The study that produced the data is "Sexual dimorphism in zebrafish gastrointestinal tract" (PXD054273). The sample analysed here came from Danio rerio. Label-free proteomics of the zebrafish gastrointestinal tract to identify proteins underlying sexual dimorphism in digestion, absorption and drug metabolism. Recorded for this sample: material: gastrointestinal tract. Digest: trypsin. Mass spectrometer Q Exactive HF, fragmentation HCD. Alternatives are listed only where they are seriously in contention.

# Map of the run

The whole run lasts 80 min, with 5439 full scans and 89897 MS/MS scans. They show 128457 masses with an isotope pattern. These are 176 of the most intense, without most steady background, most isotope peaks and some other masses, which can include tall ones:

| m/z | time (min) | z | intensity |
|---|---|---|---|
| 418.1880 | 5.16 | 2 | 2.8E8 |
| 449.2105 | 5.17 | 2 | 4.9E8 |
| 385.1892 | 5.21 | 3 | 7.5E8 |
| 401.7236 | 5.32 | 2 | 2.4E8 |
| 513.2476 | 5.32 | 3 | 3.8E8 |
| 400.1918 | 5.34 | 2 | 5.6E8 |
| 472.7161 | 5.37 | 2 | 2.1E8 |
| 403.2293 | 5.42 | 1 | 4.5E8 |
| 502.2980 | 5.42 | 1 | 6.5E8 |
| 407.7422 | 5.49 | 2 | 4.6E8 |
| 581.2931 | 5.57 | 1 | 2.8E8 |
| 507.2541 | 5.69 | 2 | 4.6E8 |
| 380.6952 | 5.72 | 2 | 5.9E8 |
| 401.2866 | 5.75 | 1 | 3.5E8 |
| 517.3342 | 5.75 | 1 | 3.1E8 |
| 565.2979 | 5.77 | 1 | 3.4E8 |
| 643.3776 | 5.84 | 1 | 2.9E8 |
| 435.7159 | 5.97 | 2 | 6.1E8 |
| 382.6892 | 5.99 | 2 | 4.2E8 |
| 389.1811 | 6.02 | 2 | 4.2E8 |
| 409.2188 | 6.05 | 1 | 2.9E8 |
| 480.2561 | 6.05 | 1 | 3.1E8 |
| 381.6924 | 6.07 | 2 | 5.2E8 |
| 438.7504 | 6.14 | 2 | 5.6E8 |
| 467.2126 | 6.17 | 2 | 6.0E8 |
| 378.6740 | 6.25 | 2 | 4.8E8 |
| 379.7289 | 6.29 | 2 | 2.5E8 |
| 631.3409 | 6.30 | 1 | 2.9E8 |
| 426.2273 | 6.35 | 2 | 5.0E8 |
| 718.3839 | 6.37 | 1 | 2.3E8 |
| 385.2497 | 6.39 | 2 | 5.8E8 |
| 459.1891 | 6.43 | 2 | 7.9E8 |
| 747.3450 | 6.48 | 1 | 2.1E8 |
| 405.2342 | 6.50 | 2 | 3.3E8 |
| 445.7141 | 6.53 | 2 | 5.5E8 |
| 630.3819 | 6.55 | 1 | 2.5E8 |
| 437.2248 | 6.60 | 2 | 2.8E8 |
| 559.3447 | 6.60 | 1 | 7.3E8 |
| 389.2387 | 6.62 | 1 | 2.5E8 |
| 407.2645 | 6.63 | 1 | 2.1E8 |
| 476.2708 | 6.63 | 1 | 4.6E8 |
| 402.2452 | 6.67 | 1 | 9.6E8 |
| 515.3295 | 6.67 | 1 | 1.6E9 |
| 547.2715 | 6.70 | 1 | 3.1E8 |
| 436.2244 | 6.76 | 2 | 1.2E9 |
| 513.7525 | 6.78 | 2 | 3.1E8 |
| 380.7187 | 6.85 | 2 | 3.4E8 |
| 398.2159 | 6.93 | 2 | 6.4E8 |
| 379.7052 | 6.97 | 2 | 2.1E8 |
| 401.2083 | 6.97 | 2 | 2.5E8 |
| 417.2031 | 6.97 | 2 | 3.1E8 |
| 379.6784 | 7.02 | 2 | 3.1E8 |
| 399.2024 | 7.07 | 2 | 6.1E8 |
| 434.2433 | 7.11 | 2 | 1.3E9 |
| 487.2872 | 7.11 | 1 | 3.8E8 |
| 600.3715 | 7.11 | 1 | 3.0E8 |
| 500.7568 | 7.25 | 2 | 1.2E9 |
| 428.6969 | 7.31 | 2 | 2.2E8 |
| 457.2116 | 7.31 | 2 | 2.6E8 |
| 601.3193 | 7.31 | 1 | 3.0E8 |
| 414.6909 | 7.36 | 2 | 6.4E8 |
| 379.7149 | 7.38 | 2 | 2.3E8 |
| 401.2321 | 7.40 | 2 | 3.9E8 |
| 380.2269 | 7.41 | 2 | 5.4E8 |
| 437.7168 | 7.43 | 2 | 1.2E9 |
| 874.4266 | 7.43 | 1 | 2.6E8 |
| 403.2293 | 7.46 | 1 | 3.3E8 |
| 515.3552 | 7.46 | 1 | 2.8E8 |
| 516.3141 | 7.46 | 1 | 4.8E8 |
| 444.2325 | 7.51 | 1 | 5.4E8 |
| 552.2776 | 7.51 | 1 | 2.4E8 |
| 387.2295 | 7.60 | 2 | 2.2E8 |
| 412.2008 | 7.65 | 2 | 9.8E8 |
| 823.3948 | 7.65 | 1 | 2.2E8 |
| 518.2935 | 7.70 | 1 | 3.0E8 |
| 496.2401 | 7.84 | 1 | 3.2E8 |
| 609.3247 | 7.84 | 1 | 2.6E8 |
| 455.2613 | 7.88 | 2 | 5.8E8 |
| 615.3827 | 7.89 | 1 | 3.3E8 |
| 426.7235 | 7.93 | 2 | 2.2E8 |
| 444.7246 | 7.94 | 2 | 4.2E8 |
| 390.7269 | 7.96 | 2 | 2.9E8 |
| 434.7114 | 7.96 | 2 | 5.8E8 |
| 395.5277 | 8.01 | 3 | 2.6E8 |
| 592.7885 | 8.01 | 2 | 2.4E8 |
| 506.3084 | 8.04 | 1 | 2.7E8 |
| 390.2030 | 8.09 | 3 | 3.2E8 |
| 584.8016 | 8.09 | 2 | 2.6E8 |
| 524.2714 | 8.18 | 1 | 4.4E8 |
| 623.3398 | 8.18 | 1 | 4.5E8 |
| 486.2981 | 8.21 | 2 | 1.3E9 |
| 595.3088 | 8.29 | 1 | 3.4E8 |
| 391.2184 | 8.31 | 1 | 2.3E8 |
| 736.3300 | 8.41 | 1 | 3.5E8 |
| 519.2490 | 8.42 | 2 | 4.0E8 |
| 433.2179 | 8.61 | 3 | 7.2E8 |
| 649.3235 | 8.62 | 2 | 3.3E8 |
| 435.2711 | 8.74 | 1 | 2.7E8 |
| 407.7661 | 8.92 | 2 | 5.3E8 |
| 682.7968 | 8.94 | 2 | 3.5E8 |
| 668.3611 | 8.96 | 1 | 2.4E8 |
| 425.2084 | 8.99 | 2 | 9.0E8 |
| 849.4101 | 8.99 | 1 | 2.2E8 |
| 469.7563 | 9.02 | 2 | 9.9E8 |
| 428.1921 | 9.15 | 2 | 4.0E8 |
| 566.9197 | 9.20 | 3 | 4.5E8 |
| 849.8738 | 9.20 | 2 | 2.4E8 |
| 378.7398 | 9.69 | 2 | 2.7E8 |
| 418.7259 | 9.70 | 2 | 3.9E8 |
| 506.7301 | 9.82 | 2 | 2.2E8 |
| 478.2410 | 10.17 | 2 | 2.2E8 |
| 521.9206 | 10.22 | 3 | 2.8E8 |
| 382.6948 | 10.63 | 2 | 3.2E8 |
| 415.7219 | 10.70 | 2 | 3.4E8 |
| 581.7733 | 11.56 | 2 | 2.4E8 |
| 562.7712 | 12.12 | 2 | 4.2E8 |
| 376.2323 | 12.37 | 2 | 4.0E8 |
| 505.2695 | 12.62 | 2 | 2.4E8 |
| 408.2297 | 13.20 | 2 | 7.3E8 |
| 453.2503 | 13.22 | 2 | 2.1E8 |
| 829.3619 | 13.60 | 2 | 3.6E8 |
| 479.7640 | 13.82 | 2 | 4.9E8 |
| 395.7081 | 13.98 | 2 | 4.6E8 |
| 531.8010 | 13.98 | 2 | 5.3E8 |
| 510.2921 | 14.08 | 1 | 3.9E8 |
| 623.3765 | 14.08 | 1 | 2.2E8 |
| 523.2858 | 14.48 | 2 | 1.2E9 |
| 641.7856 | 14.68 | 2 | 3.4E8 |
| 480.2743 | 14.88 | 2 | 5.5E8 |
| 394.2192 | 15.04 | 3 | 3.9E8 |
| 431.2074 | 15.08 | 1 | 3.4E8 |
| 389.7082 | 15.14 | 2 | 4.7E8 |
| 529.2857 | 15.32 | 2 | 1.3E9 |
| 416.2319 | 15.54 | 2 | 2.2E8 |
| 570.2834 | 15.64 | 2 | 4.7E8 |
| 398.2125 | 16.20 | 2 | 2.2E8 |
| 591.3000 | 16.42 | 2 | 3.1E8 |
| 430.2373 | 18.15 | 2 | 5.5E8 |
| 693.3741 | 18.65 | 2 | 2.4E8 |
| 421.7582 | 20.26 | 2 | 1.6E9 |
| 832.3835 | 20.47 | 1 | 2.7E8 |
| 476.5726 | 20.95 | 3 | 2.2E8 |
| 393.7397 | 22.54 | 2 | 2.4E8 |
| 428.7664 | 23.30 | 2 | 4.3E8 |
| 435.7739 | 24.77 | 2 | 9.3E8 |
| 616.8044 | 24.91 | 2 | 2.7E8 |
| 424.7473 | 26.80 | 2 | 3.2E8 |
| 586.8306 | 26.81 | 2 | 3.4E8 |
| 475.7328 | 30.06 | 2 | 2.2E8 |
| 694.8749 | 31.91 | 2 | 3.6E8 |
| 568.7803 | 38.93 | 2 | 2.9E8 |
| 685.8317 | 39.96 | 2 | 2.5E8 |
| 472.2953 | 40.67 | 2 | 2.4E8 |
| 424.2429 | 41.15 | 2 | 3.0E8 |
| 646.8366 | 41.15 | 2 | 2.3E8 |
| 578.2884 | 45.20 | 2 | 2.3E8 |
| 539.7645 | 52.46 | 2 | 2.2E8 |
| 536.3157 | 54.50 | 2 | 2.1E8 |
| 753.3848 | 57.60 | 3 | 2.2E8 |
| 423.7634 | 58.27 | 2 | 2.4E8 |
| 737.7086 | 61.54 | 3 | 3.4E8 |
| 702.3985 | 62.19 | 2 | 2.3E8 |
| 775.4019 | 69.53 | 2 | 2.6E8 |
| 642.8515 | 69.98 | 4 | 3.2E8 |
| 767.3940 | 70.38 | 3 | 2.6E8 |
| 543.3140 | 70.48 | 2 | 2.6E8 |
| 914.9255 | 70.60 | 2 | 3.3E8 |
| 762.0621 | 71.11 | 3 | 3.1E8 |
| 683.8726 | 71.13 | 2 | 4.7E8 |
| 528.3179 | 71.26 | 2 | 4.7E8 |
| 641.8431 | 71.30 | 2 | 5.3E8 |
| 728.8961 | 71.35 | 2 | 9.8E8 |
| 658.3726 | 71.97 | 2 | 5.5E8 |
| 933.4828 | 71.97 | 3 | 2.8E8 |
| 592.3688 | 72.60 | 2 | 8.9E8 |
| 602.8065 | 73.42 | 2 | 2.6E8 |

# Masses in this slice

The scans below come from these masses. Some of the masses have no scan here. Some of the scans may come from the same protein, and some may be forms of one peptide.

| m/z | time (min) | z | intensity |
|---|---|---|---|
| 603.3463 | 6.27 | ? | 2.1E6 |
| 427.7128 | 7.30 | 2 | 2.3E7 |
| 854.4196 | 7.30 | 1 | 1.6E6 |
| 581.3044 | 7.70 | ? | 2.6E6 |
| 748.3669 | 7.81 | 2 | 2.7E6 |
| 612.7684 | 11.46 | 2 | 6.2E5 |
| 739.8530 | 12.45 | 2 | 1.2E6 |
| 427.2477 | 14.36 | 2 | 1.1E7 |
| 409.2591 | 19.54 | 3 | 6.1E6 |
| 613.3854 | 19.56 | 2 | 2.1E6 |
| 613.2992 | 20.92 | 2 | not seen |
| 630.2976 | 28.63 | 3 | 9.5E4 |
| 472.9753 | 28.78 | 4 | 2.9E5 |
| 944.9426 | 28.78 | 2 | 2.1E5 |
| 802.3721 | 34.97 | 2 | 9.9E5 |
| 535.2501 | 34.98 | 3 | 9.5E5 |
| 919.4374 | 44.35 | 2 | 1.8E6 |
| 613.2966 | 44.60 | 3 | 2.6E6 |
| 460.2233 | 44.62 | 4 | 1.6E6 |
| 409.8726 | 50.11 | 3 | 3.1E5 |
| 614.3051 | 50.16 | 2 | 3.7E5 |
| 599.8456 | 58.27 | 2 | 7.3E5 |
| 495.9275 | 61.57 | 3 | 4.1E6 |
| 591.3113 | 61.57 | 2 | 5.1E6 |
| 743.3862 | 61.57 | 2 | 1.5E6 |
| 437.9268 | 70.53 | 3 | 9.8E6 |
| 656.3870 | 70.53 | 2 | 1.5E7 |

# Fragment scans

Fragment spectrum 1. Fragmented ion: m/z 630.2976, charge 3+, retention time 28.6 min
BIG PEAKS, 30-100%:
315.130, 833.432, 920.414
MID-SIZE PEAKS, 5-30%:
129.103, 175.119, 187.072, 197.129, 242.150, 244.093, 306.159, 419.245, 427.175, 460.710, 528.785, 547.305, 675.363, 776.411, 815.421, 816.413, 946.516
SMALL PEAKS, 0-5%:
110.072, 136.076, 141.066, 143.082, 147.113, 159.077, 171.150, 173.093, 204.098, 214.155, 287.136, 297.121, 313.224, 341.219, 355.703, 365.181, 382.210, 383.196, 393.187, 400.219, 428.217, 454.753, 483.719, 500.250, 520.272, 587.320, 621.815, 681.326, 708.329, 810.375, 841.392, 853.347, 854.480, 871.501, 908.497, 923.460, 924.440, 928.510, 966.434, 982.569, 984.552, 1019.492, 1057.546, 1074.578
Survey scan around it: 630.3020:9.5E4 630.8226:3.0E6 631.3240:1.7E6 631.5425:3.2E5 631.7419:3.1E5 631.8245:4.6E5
Candidate sequences:
  ERDHAEDLLEYQNTR - good
Source protein: Ferritin (wu:fa11g10, A0A8M9PFW3)
Assigned peaks:
m/z 175.119: y1
m/z 427.175: b7^2
m/z 810.375: y6
m/z 681.326: y5
m/z 483.719: b8^2
m/z 853.347: b7
m/z 110.072: immonium H
m/z 136.076: immonium Y
m/z 923.460: y7
m/z 966.434: b8
Apparently also in the isolation window: ADQIGTQQLMR/2 at m/z 630.82, with b2 187.072, y2 306.159, b3 315.130, y3 419.245, b4 428.217, y4 547.305, y5 675.363, y6 776.411, y7 833.432, y8 946.516, y9 1074.578

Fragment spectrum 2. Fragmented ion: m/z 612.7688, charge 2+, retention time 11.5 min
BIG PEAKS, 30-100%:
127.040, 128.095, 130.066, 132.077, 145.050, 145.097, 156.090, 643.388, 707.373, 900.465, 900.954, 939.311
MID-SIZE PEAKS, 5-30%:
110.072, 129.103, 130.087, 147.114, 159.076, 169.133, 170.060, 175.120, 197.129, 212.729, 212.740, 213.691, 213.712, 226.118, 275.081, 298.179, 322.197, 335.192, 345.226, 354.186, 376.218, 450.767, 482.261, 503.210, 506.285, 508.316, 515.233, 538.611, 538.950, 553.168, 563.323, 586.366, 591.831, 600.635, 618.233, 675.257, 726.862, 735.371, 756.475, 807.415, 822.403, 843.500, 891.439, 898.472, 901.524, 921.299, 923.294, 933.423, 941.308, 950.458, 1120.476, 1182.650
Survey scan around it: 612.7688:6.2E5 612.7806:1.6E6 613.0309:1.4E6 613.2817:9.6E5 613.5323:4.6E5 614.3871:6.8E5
Candidate sequences:
  NC(+57.02)QDPQFSTK - firm
Source protein: Copine-3 (cpne1, A0A8M2BH47)
Assigned peaks:
m/z 707.373: y6
m/z 275.081: b2
m/z 822.403: y7
m/z 129.103: y1-H2O
m/z 147.114: y1
m/z 950.458: y8
m/z 335.192: y3
m/z 482.261: y4
m/z 933.423: y8-NH3
m/z 130.087: y1-NH3
m/z 354.186: y6^2

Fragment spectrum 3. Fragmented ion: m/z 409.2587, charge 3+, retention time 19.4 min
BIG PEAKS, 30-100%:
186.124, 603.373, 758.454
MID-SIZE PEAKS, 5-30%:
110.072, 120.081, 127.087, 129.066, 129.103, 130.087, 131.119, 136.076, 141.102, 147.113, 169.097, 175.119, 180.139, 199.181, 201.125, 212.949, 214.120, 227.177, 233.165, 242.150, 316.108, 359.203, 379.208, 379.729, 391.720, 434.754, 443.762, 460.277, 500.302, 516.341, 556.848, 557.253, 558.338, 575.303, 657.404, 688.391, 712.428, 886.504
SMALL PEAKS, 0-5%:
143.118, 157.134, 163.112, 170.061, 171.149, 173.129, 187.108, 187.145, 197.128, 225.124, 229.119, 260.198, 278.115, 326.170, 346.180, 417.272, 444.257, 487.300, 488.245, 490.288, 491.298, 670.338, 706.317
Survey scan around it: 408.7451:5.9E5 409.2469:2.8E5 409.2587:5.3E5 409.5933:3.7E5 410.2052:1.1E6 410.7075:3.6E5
Candidate sequences:
  ILLQTVAKPSR - firm
Source protein: Ferritin (wu:fa11g10, A0A8M9PFW3)
Assigned peaks:
m/z 758.454: y7
m/z 199.181: a2
m/z 500.302: y9^2
m/z 175.119: y1
m/z 558.338: y5
m/z 227.177: b2
m/z 359.203: y3
m/z 556.848: y10^2
m/z 657.404: y6
m/z 434.754: y8-H2O^2
m/z 443.762: y8^2
m/z 886.504: y8
m/z 379.729: y7^2
m/z 491.298: y9-H2O^2
m/z 487.300: y4

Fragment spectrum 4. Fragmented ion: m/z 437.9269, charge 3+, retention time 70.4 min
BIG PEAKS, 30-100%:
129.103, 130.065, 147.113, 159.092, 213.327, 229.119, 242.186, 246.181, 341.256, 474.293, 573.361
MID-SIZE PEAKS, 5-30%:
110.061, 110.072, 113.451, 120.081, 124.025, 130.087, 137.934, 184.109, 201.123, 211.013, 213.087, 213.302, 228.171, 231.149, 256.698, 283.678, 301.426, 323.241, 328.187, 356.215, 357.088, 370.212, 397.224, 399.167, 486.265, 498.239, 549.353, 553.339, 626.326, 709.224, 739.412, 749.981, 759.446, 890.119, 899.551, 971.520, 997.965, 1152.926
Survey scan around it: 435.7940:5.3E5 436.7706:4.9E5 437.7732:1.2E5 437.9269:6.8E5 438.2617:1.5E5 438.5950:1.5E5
Candidate sequences:
  LKVPDWVDIVK - firm
Source protein: Small ribosomal subunit protein eS19 (rps19, A0A0R4IJ49)
Assigned peaks:
m/z 129.103: y1-H2O
m/z 159.092: immonium W
m/z 474.293: y4
m/z 147.113: y1
m/z 573.361: y5
m/z 341.256: b3
m/z 246.181: y2
m/z 242.186: b2
m/z 229.119: internal DI
m/z 328.187: internal VDI
m/z 201.123: internal DI-CO
m/z 739.412: b6
m/z 213.087: internal PD
m/z 553.339: b5
m/z 759.446: y6
m/z 130.087: y1-NH3
m/z 399.167: internal PDW
m/z 486.265: y8^2
m/z 971.520: y8
m/z 498.239: internal VPDW
m/z 323.241: b3-H2O
m/z 228.171: y2-H2O
m/z 370.212: b6^2

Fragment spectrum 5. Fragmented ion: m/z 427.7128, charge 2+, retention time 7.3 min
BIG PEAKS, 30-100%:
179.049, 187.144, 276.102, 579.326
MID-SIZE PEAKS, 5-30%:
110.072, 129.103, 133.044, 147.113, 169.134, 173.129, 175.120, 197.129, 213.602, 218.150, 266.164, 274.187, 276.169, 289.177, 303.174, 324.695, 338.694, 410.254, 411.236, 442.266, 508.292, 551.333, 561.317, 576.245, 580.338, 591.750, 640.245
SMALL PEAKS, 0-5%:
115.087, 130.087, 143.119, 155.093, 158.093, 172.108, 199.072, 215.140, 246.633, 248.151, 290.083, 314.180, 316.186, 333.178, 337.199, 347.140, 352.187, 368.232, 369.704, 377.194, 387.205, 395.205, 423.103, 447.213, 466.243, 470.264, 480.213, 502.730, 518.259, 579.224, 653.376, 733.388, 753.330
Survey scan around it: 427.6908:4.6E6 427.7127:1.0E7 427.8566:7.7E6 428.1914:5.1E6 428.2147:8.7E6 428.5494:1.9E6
Candidate sequences:
  HKELAPC(+57.02) - good
Source protein: Small ribosomal subunit protein eS19 (rps19, A0A0R4IJ49)
Assigned peaks:
m/z 276.102: y2
m/z 179.049: y1
m/z 579.326: b5
m/z 110.072: immonium H
m/z 338.694: b6^2
m/z 561.317: b5-H2O
m/z 266.164: b2
m/z 133.044: immonium C(cam)
m/z 442.266: internal KELA
m/z 508.292: b4
m/z 551.333: a5
m/z 248.151: b2-H2O
m/z 395.205: b3
m/z 377.194: b3-H2O
m/z 347.140: y3

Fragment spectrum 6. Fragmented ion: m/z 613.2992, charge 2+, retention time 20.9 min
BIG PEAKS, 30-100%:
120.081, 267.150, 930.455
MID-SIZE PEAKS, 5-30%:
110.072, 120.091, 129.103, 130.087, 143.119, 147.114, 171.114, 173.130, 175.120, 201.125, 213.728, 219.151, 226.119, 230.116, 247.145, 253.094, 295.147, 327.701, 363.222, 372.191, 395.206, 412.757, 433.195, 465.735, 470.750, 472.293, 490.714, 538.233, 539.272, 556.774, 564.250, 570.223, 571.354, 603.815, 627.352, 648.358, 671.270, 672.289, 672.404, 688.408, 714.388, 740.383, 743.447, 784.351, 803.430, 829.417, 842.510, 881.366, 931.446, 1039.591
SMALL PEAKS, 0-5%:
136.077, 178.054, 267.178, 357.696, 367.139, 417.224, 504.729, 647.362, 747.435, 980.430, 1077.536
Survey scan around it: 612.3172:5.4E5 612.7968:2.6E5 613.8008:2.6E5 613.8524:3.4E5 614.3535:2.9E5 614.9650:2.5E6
Candidate sequences:
  FFTDSHETIK picked at isotope +1 - firm
Source protein: Ferritin (wu:fa11g10, A0A8M9PFW3)
Assigned peaks:
m/z 120.081: immonium F
m/z 267.150: a2
m/z 930.455: y8
m/z 110.072: immonium H
m/z 147.114: y1
m/z 714.388: y6
m/z 130.087: y1-NH3
m/z 295.147: b2
m/z 129.103: y1-H2O
m/z 465.735: y8^2
m/z 829.417: y7
m/z 539.272: y9^2
m/z 627.352: y5
m/z 1077.536: y9
m/z 357.696: y6^2

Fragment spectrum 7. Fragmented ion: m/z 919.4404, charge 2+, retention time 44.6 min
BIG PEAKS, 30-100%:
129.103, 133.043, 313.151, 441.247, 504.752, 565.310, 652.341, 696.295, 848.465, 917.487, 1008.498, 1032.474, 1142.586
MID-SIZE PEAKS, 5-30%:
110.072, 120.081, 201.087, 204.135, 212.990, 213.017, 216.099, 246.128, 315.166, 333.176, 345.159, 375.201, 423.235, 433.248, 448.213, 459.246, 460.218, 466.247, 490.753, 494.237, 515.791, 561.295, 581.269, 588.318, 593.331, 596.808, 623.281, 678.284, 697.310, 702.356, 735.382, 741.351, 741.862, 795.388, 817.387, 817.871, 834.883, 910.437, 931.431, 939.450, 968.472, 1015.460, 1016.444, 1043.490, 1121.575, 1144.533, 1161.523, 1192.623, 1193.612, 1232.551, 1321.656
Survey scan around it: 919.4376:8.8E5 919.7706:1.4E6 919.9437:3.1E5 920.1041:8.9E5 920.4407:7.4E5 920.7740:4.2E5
Candidate sequences:
  VAGEHSDPHLSDFLEGK - firm
Source protein: Ferritin (wu:fa11g10, A0A8M9PFW3)
Assigned peaks:
m/z 129.103: y1-H2O
m/z 696.295: b7
m/z 1142.586: y10
m/z 204.135: y2
m/z 910.437: p-H2O^2
m/z 795.388: y7
m/z 741.351: y13^2
m/z 333.176: y3
m/z 593.331: y5
m/z 494.237: b5
m/z 581.269: b6
m/z 120.081: immonium F
m/z 110.072: immonium H
m/z 315.166: y3-H2O
m/z 1043.490: b10
m/z 623.281: b12^2
m/z 817.871: b15^2
m/z 678.284: b7-H2O

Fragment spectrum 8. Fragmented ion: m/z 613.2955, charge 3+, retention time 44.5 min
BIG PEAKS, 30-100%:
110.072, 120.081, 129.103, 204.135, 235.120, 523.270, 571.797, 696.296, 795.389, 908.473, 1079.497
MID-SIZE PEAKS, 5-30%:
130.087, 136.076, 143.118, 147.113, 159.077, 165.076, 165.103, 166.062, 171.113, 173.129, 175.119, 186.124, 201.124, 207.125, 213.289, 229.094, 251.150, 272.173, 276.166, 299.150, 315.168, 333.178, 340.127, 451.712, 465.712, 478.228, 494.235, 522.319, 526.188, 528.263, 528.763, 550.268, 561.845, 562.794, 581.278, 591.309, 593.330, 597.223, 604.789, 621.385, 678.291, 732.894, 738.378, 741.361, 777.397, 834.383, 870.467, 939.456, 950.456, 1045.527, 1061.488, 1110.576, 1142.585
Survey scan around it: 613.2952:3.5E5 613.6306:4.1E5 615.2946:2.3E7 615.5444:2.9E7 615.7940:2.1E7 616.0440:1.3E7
Same neutral mass as scan 7, at another charge and at about the same time. The peaks in common include that scan's b5, b7, y2, y3, y5, y7, y10 and y13^2.
Candidate sequences:
  VAGEHSDPHLSDFLEGK - firm
Source protein: Ferritin (wu:fa11g10, A0A8M9PFW3)
Assigned peaks:
m/z 696.296: b7
m/z 120.081: immonium F
m/z 571.797: y10^2
m/z 235.120: internal PH
m/z 908.473: y8
m/z 523.270: y9^2
m/z 795.389: y7
m/z 204.135: y2
m/z 129.103: y1-H2O
m/z 110.072: immonium H
m/z 340.127: internal HSD
m/z 143.118: a2
m/z 147.113: y1
m/z 678.291: b7-H2O
m/z 171.113: b2
m/z 494.235: b5
m/z 207.125: internal PH-CO
m/z 333.178: y3
m/z 315.168: y3-H2O
m/z 593.330: y5
m/z 834.383: y15^2
m/z 465.712: b9^2
m/z 130.087: y1-NH3
m/z 1045.527: y9
m/z 1142.585: y10
m/z 562.794: y10-H2O^2
m/z 251.150: internal HL
m/z 201.124: internal LS
m/z 186.124: y2-H2O
m/z 741.361: y13^2
m/z 173.129: internal LS-CO

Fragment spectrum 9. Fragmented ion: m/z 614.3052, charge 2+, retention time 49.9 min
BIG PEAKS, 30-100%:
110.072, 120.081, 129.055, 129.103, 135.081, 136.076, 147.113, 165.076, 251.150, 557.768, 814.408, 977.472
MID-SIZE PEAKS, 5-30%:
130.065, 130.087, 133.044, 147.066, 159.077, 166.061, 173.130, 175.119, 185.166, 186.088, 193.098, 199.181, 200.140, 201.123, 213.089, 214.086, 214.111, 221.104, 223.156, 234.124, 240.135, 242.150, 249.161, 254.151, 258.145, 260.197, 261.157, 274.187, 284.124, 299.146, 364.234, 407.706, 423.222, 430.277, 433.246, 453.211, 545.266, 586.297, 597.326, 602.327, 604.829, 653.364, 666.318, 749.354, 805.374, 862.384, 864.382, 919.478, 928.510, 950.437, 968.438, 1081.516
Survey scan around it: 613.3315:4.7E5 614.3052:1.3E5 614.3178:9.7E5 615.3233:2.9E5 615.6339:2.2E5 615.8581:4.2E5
Candidate sequences:
  LHIDYYFEK - firm
Source protein: Copine-3 (cpne1, A0A8M2BH47)
Assigned peaks:
m/z 129.103: y1-H2O
m/z 251.150: b2
m/z 120.081: immonium F
m/z 147.113: y1
m/z 136.076: immonium Y
m/z 977.472: y7
m/z 110.072: immonium H
m/z 557.768: y8^2
m/z 223.156: a2
m/z 130.087: y1-NH3
m/z 864.382: y6
m/z 1081.516: b8
m/z 423.222: y3
m/z 258.145: y2-H2O
m/z 364.234: b3
m/z 586.297: y4
m/z 749.354: y5
m/z 240.135: b4^2
m/z 805.374: b6

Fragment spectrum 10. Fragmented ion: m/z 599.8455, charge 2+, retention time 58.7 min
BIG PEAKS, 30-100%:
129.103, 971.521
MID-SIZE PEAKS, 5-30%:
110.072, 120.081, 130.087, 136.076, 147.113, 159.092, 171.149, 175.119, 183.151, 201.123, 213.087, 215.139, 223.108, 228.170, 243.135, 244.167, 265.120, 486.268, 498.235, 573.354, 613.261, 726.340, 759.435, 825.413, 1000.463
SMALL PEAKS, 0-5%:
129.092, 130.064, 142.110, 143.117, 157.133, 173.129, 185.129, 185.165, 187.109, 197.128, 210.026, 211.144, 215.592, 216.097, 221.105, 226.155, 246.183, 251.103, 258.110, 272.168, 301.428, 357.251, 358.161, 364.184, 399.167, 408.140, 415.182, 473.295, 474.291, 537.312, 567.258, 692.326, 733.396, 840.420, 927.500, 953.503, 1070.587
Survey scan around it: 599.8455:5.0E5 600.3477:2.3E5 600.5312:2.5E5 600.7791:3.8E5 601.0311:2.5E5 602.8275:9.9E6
Compared with scan 4, the neutral mass is about 113.08 Da lighter. The peaks in common include scan 4's y1, y2, y4, y5, y6, y8 and y8^2. Moved by the same mass: scan 4's b3 to 228.170 (b2 here).
Candidate sequences:
  KVPDWVDIVK - firm
Source protein: Small ribosomal subunit protein eS19 (rps19, A0A0R4IJ49)
Assigned peaks:
m/z 129.103: y1-H2O
m/z 971.521: y8
m/z 486.268: y8^2
m/z 147.113: y1
m/z 613.261: internal PDWVD
m/z 759.435: y6
m/z 159.092: immonium W
m/z 228.170: b2
m/z 726.340: internal PDWVDI
m/z 498.235: internal VPDW
m/z 130.087: y1-NH3
m/z 573.354: y5
m/z 474.291: y4
m/z 840.420: b7
m/z 399.167: internal PDW
m/z 211.144: b2-NH3
m/z 1070.587: y9
m/z 953.503: b8
m/z 246.183: y2

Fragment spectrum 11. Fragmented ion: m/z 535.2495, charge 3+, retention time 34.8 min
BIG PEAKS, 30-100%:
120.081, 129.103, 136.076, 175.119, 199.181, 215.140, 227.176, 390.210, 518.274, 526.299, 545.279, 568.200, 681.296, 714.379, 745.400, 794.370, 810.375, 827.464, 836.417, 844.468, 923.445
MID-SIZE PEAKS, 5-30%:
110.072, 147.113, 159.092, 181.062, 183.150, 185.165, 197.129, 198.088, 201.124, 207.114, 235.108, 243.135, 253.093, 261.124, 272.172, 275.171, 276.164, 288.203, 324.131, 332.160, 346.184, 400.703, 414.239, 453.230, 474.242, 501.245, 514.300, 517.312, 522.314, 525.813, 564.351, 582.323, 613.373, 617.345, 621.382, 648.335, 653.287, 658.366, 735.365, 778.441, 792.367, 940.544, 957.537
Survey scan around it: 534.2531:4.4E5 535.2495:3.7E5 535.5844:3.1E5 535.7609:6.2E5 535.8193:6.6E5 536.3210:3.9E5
Against scan 1, the neutral mass is about 285.14 Da lighter. Shared peaks include scan 1's y1 and y6. Moved by the same mass: scan 1's b7 to 568.200 (b5 here).
Candidate sequences:
  DHAEDLLEYQNTR - firm
Source protein: Ferritin (wu:fa11g10, A0A8M9PFW3)
Assigned peaks:
m/z 136.076: immonium Y
m/z 810.375: y6
m/z 568.200: b5
m/z 175.119: y1
m/z 518.274: y4
m/z 390.210: y3
m/z 794.370: b7
m/z 110.072: immonium H
m/z 253.093: b2
m/z 501.245: y4-NH3
m/z 453.230: y7-H2O^2
m/z 324.131: b3
m/z 276.164: y2
m/z 792.367: y6-H2O
Apparently also in the isolation window: LLVSLAQGNR/2 at m/z 535.82, with b2 227.176, y3 346.184, y4 474.242, y5 545.279, y6 658.366, y7 745.400, y8 844.468

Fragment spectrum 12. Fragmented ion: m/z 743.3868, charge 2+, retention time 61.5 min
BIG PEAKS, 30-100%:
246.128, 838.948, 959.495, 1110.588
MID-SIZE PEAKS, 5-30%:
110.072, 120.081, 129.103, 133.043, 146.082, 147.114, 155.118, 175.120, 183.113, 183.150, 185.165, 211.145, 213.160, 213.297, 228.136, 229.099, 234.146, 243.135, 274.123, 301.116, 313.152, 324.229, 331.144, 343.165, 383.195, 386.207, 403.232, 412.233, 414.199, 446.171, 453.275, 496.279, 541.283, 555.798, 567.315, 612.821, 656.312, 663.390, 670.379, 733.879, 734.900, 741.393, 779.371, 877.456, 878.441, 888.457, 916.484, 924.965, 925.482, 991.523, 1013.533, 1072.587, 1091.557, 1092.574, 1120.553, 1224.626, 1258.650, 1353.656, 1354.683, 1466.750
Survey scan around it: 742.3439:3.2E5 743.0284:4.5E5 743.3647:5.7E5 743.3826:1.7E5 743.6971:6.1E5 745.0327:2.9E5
Candidate sequences:
  GGIDALAFSLEHQK - firm
Source protein: Ferritin (wu:fa11g10, A0A8M9PFW3)
Assigned peaks:
m/z 959.495: y8
m/z 888.457: y7
m/z 1072.587: y9
m/z 129.103: y1-H2O
m/z 414.199: b5
m/z 741.393: y6
m/z 147.114: y1
m/z 120.081: immonium F
m/z 412.233: y3
m/z 1258.650: y11
m/z 386.207: a5
m/z 110.072: immonium H
m/z 343.165: b4
m/z 228.136: b3
m/z 541.283: y4

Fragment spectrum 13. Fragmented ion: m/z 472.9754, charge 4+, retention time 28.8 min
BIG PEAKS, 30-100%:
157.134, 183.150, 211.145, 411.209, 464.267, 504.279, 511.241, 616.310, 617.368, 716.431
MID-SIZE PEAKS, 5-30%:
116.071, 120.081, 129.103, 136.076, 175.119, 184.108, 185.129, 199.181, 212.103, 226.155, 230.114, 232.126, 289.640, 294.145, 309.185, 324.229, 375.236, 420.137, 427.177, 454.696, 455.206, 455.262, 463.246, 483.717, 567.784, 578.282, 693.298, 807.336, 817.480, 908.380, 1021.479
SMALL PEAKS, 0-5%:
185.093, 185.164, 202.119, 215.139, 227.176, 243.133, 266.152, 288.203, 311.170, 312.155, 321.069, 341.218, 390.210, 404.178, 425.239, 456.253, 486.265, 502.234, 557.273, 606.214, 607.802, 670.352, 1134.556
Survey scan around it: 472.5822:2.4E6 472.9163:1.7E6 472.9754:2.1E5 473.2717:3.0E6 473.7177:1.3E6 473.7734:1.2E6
The same neutral mass as scan 1, at another charge and at about the same time. Shared peaks include that scan's b7^2, b8^2 and y1.
Candidate sequences:
  ERDHAEDLLEYQNTR - good
Source protein: Ferritin (wu:fa11g10, A0A8M9PFW3)
Assigned peaks:
m/z 567.784: y9-NH3^2
m/z 175.119: y1
m/z 427.177: b7^2
m/z 136.076: immonium Y
m/z 483.717: b8^2
m/z 390.210: y3
m/z 1134.556: y9-NH3

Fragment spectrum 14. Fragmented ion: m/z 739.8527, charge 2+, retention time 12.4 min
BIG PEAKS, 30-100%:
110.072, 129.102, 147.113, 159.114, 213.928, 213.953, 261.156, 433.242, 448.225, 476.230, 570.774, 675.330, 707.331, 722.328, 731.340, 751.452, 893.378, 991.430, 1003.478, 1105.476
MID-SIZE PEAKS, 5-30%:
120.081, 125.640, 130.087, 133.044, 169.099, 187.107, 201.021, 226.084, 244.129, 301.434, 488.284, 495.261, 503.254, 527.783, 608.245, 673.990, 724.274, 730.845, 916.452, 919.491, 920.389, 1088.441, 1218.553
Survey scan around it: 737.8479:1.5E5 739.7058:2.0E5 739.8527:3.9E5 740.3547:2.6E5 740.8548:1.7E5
Candidate sequences:
  (-17.03)-QNLHSNNEANINK - firm
Source protein: Ferritin (wu:fa11g10, A0A8M9PFW3)
Assigned peaks:
m/z 129.102: y1-H2O
m/z 261.156: y2
m/z 1105.476: b10
m/z 110.072: immonium H
m/z 1003.478: y9
m/z 731.340: p-NH3^2
m/z 147.113: y1
m/z 991.430: b9
m/z 476.230: b4
m/z 570.774: y10^2
m/z 675.330: y12-H2O^2
m/z 1218.553: b11
m/z 488.284: y4
m/z 130.087: y1-NH3
m/z 1088.441: b10-NH3
m/z 920.389: b8
m/z 916.452: y8
m/z 730.845: p-H2O^2
m/z 226.084: b2
m/z 244.129: y2-NH3

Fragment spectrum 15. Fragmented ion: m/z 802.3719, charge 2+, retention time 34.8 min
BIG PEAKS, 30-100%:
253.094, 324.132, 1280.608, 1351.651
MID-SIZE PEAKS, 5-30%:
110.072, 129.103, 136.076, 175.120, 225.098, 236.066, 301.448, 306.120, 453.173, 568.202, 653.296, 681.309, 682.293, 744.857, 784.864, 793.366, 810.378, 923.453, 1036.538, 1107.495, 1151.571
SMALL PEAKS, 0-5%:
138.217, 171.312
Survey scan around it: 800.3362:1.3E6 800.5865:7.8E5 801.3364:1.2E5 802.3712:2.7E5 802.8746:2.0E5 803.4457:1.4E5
The same neutral mass as scan 11, in a different charge state and at about the same time. The peaks in common include scan 11's b2, b3, b5, y1 and y6.
Candidate sequences:
  DHAEDLLEYQNTR - firm
Source protein: Ferritin (wu:fa11g10, A0A8M9PFW3)
Assigned peaks:
m/z 253.094: b2
m/z 1351.651: y11
m/z 1280.608: y10
m/z 324.132: b3
m/z 923.453: y7
m/z 1151.571: y9
m/z 810.378: y6
m/z 1036.538: y8
m/z 568.202: b5
m/z 793.366: p-H2O^2
m/z 453.173: b4
m/z 225.098: a2
m/z 306.120: b3-H2O
m/z 136.076: immonium Y
m/z 175.120: y1
m/z 110.072: immonium H
m/z 744.857: y12^2

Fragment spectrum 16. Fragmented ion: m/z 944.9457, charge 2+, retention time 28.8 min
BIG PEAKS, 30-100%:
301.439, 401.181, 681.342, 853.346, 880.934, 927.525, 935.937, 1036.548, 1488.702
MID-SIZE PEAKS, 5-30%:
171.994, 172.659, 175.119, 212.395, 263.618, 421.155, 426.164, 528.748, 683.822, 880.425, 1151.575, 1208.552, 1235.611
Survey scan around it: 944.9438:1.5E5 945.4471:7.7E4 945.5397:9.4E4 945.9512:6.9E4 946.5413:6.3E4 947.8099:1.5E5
The same neutral mass as scan 1, at another charge and at about the same time. Shared peaks include that scan's b7, y1 and y5.
Candidate sequences:
  ERDHAEDLLEYQNTR - good
Source protein: Ferritin (wu:fa11g10, A0A8M9PFW3)
Assigned peaks:
m/z 935.937: p-H2O^2
m/z 401.181: b3
m/z 1036.548: y8
m/z 853.346: b7
m/z 880.934: y14^2 iso1
m/z 681.342: y5
m/z 1488.702: y12
m/z 1208.552: b10
m/z 880.425: y14^2
m/z 1151.575: y9
m/z 175.119: y1

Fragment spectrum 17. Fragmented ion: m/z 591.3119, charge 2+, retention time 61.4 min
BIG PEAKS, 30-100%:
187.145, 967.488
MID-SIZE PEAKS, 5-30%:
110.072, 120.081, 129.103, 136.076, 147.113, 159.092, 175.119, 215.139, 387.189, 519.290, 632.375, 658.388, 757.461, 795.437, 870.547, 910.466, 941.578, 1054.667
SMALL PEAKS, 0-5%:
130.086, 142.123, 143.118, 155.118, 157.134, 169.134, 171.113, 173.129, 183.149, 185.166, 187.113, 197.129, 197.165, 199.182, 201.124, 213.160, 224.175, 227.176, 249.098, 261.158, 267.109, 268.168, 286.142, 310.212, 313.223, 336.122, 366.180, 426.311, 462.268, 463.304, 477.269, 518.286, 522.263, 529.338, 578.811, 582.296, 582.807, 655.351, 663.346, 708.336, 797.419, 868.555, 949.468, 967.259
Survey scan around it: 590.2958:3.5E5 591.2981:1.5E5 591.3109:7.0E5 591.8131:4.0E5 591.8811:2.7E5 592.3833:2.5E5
Candidate sequences:
  TLGDYLGSLSR - firm
Source protein: Ferritin (wu:fa11g10, A0A8M9PFW3)
Assigned peaks:
m/z 187.145: a2
m/z 967.488: y9
m/z 519.290: y5
m/z 215.139: b2
m/z 795.437: y7
m/z 632.375: y6
m/z 136.076: immonium Y
m/z 175.119: y1
m/z 910.466: y8
m/z 387.189: b4
m/z 201.124: internal SL
m/z 173.129: internal SL-CO
m/z 143.118: internal LG-CO
m/z 949.468: y9-H2O
m/z 286.142: internal LGD
m/z 197.129: b2-H2O
m/z 462.268: y4
m/z 171.113: internal LG
m/z 336.122: internal GDY

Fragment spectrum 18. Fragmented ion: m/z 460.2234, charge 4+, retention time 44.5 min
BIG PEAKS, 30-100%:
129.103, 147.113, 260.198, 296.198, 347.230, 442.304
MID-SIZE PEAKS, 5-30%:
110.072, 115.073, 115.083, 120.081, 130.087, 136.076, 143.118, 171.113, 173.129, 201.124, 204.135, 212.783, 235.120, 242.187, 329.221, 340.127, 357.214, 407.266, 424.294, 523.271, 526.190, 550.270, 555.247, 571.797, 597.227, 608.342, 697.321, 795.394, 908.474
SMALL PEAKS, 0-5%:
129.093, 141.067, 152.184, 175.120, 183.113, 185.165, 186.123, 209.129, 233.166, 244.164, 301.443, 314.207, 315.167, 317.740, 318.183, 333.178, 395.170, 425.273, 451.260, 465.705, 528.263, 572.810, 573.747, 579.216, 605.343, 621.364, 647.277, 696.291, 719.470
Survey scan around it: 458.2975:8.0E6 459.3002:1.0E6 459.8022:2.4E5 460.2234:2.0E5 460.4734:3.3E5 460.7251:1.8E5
The same neutral mass as scan 8, at another charge and at about the same time. The peaks in common include that scan's b9^2, y1, y2, y3, y7, y8, y9^2 and y10^2.
Candidate sequences:
  VAGEHSDPHLSDFLEGK - firm
Source protein: Ferritin (wu:fa11g10, A0A8M9PFW3)
Assigned peaks:
m/z 147.113: y1
m/z 129.103: y1-H2O
m/z 130.087: y1-NH3
m/z 571.797: y10^2
m/z 204.135: y2
m/z 120.081: immonium F
m/z 908.474: y8
m/z 110.072: immonium H
m/z 143.118: a2
m/z 523.271: y9^2
m/z 795.394: y7
m/z 171.113: b2
m/z 340.127: internal HSD
m/z 315.167: y3-H2O
m/z 186.123: y2-H2O
m/z 395.170: internal AGEH
m/z 465.705: b9^2
m/z 333.178: y3
m/z 696.291: b7

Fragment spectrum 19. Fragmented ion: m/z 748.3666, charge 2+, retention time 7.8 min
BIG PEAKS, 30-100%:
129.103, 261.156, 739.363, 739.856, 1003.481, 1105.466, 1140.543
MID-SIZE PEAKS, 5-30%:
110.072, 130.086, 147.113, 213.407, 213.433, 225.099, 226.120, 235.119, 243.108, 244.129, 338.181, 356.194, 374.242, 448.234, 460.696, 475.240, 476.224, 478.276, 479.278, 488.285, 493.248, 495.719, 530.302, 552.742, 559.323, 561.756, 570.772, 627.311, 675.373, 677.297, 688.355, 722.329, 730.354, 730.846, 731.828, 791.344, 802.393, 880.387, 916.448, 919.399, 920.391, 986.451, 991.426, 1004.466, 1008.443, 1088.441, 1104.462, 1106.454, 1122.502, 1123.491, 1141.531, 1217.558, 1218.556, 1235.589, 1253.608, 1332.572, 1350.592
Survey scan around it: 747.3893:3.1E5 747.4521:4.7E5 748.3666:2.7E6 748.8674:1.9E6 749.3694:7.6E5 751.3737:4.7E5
Relative to scan 14, the neutral mass is about 17.03 Da heavier. Recurring here: scan 14's y1, y2, y4, y8, y9 and y10^2. Shifted by that mass: scan 14's b2 to 243.108, b4 to 493.248, b9 to 1008.443, b10 to 1122.502, b11 to 1235.589.
Candidate sequences:
  QNLHSNNEANINK - firm
Source protein: Ferritin (wu:fa11g10, A0A8M9PFW3)
Assigned peaks:
m/z 739.856: p-NH3^2
m/z 739.363: p-H2O^2
m/z 261.156: y2
m/z 1003.481: y9
m/z 129.103: y1-H2O
m/z 1140.543: y10
m/z 1105.466: b10-NH3
m/z 243.108: b2
m/z 476.224: b4-NH3
m/z 570.772: y10^2
m/z 147.113: y1
m/z 1122.502: b10
m/z 356.194: b3
m/z 110.072: immonium H
m/z 1218.556: b11-NH3
m/z 991.426: b9-NH3
m/z 225.099: b2-H2O
m/z 374.242: y3
m/z 920.391: b8-NH3
m/z 916.448: y8
m/z 559.323: y5
m/z 488.285: y4
m/z 552.742: b10-H2O^2
m/z 1253.608: y11
m/z 338.181: b3-H2O
m/z 244.129: y2-NH3
m/z 561.756: b10^2
m/z 1104.462: b10-H2O
m/z 1123.491: y10-NH3
m/z 475.240: b4-H2O
m/z 688.355: y6
m/z 1008.443: b9
m/z 1332.572: b12-NH3
m/z 493.248: b4
m/z 130.086: y1-NH3
m/z 460.696: b8-NH3^2
m/z 495.719: b9-H2O^2
m/z 627.311: y11^2
m/z 791.344: b7-NH3
m/z 919.399: b8-H2O
m/z 1235.589: b11
m/z 802.393: y7
m/z 677.297: b6-NH3
m/z 986.451: y9-NH3
m/z 1217.558: b11-H2O

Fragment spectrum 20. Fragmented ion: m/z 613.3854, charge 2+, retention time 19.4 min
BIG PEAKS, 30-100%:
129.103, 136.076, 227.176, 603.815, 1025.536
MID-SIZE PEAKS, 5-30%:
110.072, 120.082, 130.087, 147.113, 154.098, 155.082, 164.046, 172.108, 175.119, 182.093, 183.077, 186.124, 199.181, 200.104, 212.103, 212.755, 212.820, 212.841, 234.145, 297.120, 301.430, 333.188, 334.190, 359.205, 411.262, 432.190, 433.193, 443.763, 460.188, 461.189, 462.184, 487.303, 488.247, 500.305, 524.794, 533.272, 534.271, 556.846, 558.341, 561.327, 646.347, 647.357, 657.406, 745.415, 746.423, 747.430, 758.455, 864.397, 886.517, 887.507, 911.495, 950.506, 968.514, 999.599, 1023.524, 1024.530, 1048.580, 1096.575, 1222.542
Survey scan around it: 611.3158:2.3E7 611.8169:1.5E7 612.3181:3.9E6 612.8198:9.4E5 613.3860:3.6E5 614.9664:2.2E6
Same neutral mass as scan 3, in a different charge state and at about the same time. Shared peaks include that scan's y4, y5, y6, y7, y8, y8^2, y9^2 and y10^2.
Candidate sequences:
  ILLQTVAKPSR - firm
Source protein: Ferritin (wu:fa11g10, A0A8M9PFW3)
Assigned peaks:
m/z 227.176: b2
m/z 886.517: y8
m/z 758.455: y7
m/z 500.305: y9^2
m/z 199.181: a2
m/z 999.599: y9
m/z 175.119: y1
m/z 558.341: y5
m/z 657.406: y6
m/z 359.205: y3
m/z 556.846: y10^2
m/z 487.303: y4
m/z 443.763: y8^2

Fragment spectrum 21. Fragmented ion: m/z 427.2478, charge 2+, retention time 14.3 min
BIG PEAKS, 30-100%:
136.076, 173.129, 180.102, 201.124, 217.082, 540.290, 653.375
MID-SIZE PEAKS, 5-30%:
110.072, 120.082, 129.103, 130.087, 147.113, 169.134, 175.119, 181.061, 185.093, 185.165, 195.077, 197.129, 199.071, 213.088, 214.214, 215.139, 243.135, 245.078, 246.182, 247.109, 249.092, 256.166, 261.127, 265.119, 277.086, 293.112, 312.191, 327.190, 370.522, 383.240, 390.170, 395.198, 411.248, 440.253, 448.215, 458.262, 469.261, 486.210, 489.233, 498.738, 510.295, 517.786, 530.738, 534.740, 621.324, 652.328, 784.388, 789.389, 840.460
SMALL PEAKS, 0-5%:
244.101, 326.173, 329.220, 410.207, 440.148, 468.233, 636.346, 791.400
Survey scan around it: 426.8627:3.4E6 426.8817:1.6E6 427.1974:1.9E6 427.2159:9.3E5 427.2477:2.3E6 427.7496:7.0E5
Candidate sequences:
  SLLEVHR - tentative
Source protein: Ferritin (wu:fa11g10, A0A8M9PFW3), if the peptide is right
Assigned peaks:
m/z 173.129: a2
m/z 653.375: y5
m/z 540.290: y4
m/z 201.124: b2
m/z 411.248: y3
m/z 175.119: y1
m/z 110.072: immonium H
m/z 327.190: y5^2
m/z 636.346: y5-NH3

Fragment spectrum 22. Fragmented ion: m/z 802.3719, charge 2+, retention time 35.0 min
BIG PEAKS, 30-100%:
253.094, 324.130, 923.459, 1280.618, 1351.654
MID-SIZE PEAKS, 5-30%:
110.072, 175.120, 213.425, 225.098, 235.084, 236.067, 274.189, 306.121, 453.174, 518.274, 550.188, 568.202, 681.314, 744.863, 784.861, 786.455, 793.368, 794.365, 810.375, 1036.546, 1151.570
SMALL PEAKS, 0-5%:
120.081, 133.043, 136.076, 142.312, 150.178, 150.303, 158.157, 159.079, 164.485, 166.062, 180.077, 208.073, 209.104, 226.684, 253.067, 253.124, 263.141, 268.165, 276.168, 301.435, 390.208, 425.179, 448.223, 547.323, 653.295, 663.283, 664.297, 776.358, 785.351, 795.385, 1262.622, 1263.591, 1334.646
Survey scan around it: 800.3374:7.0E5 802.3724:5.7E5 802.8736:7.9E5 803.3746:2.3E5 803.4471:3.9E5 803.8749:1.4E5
Same precursor as scan 15 and at about the same time. Recurring here: that scan's y1, y6, y7, y8, y9, y10, y11 and y12^2.
Candidate sequences:
  DHAEDLLEYQNTR - firm
Source protein: Ferritin (wu:fa11g10, A0A8M9PFW3)
Assigned peaks:
m/z 253.094: b2
m/z 1351.654: y11
m/z 1280.618: y10
m/z 324.130: b3
m/z 923.459: y7
m/z 810.375: y6
m/z 1151.570: y9
m/z 1036.546: y8
m/z 568.202: b5
m/z 225.098: a2
m/z 453.174: b4
m/z 794.365: b7
m/z 793.368: p-H2O^2
m/z 306.121: b3-H2O
m/z 744.863: y12^2
m/z 518.274: y4
m/z 175.120: y1
m/z 110.072: immonium H
m/z 235.084: b2-H2O
m/z 550.188: b5-H2O
m/z 390.208: y3
m/z 136.076: immonium Y
m/z 209.104: internal HA
m/z 276.168: y2
m/z 425.179: a4
m/z 663.283: b6-H2O
m/z 1263.591: y10-NH3
m/z 776.358: b7-H2O

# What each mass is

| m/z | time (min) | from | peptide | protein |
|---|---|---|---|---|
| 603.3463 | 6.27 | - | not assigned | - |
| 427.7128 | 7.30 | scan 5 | HKELAPC(+57.02) | rps19 |
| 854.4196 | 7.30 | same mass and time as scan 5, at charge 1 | HKELAPC(+57.02) | rps19 |
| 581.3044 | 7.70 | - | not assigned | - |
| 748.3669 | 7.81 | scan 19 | QNLHSNNEANINK | wu:fa11g10 |
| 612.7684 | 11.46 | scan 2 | NC(+57.02)QDPQFSTK | cpne1 |
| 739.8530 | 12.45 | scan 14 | (-17.03)-QNLHSNNEANINK | wu:fa11g10 |
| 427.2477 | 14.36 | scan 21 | SLLEVHR (uncertain) | wu:fa11g10, if the peptide is right |
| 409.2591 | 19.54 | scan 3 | ILLQTVAKPSR | wu:fa11g10 |
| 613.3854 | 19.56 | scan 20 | ILLQTVAKPSR | wu:fa11g10 |
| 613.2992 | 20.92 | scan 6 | FFTDSHETIK picked at isotope +1 | wu:fa11g10 |
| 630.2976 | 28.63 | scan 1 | ERDHAEDLLEYQNTR | wu:fa11g10 |
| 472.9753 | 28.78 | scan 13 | ERDHAEDLLEYQNTR | wu:fa11g10 |
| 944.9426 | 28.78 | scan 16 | ERDHAEDLLEYQNTR | wu:fa11g10 |
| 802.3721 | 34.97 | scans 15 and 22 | DHAEDLLEYQNTR | wu:fa11g10 |
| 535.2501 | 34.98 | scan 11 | DHAEDLLEYQNTR | wu:fa11g10 |
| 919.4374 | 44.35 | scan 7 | VAGEHSDPHLSDFLEGK | wu:fa11g10 |
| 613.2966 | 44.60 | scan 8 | VAGEHSDPHLSDFLEGK | wu:fa11g10 |
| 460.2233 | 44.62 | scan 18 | VAGEHSDPHLSDFLEGK | wu:fa11g10 |
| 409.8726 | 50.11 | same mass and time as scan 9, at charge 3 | LHIDYYFEK | cpne1 |
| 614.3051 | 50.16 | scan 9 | LHIDYYFEK | cpne1 |
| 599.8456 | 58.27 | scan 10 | KVPDWVDIVK | rps19 |
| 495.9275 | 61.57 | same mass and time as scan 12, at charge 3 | GGIDALAFSLEHQK | wu:fa11g10 |
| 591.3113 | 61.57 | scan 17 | TLGDYLGSLSR | wu:fa11g10 |
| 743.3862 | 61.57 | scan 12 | GGIDALAFSLEHQK | wu:fa11g10 |
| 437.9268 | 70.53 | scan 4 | LKVPDWVDIVK | rps19 |
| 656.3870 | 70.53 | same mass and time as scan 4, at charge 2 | LKVPDWVDIVK | rps19 |

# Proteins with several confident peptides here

- Scans 1, 3, 6, 7, 8, 11, 12, 13, 14, 15, 16, 17, 18, 19, 20 and 22: 8 peptides of Ferritin (wu:fa11g10, A0A8M9PFW3). These scans cover residues 6-18, 58-72, 76-86, 91-104 and 116-153 of its 179 residues. Scan 21 may belong here too.
- Scans 2 and 9: 2 peptides of Copine-3 (cpne1, A0A8M2BH47). These scans cover residues 58-76 of its 539 residues.
- Scans 4, 5 and 10: 3 peptides of Small ribosomal subunit protein eS19 (rps19, A0A0R4IJ49). These scans cover residues 35-45 and 49-55 of its 152 residues.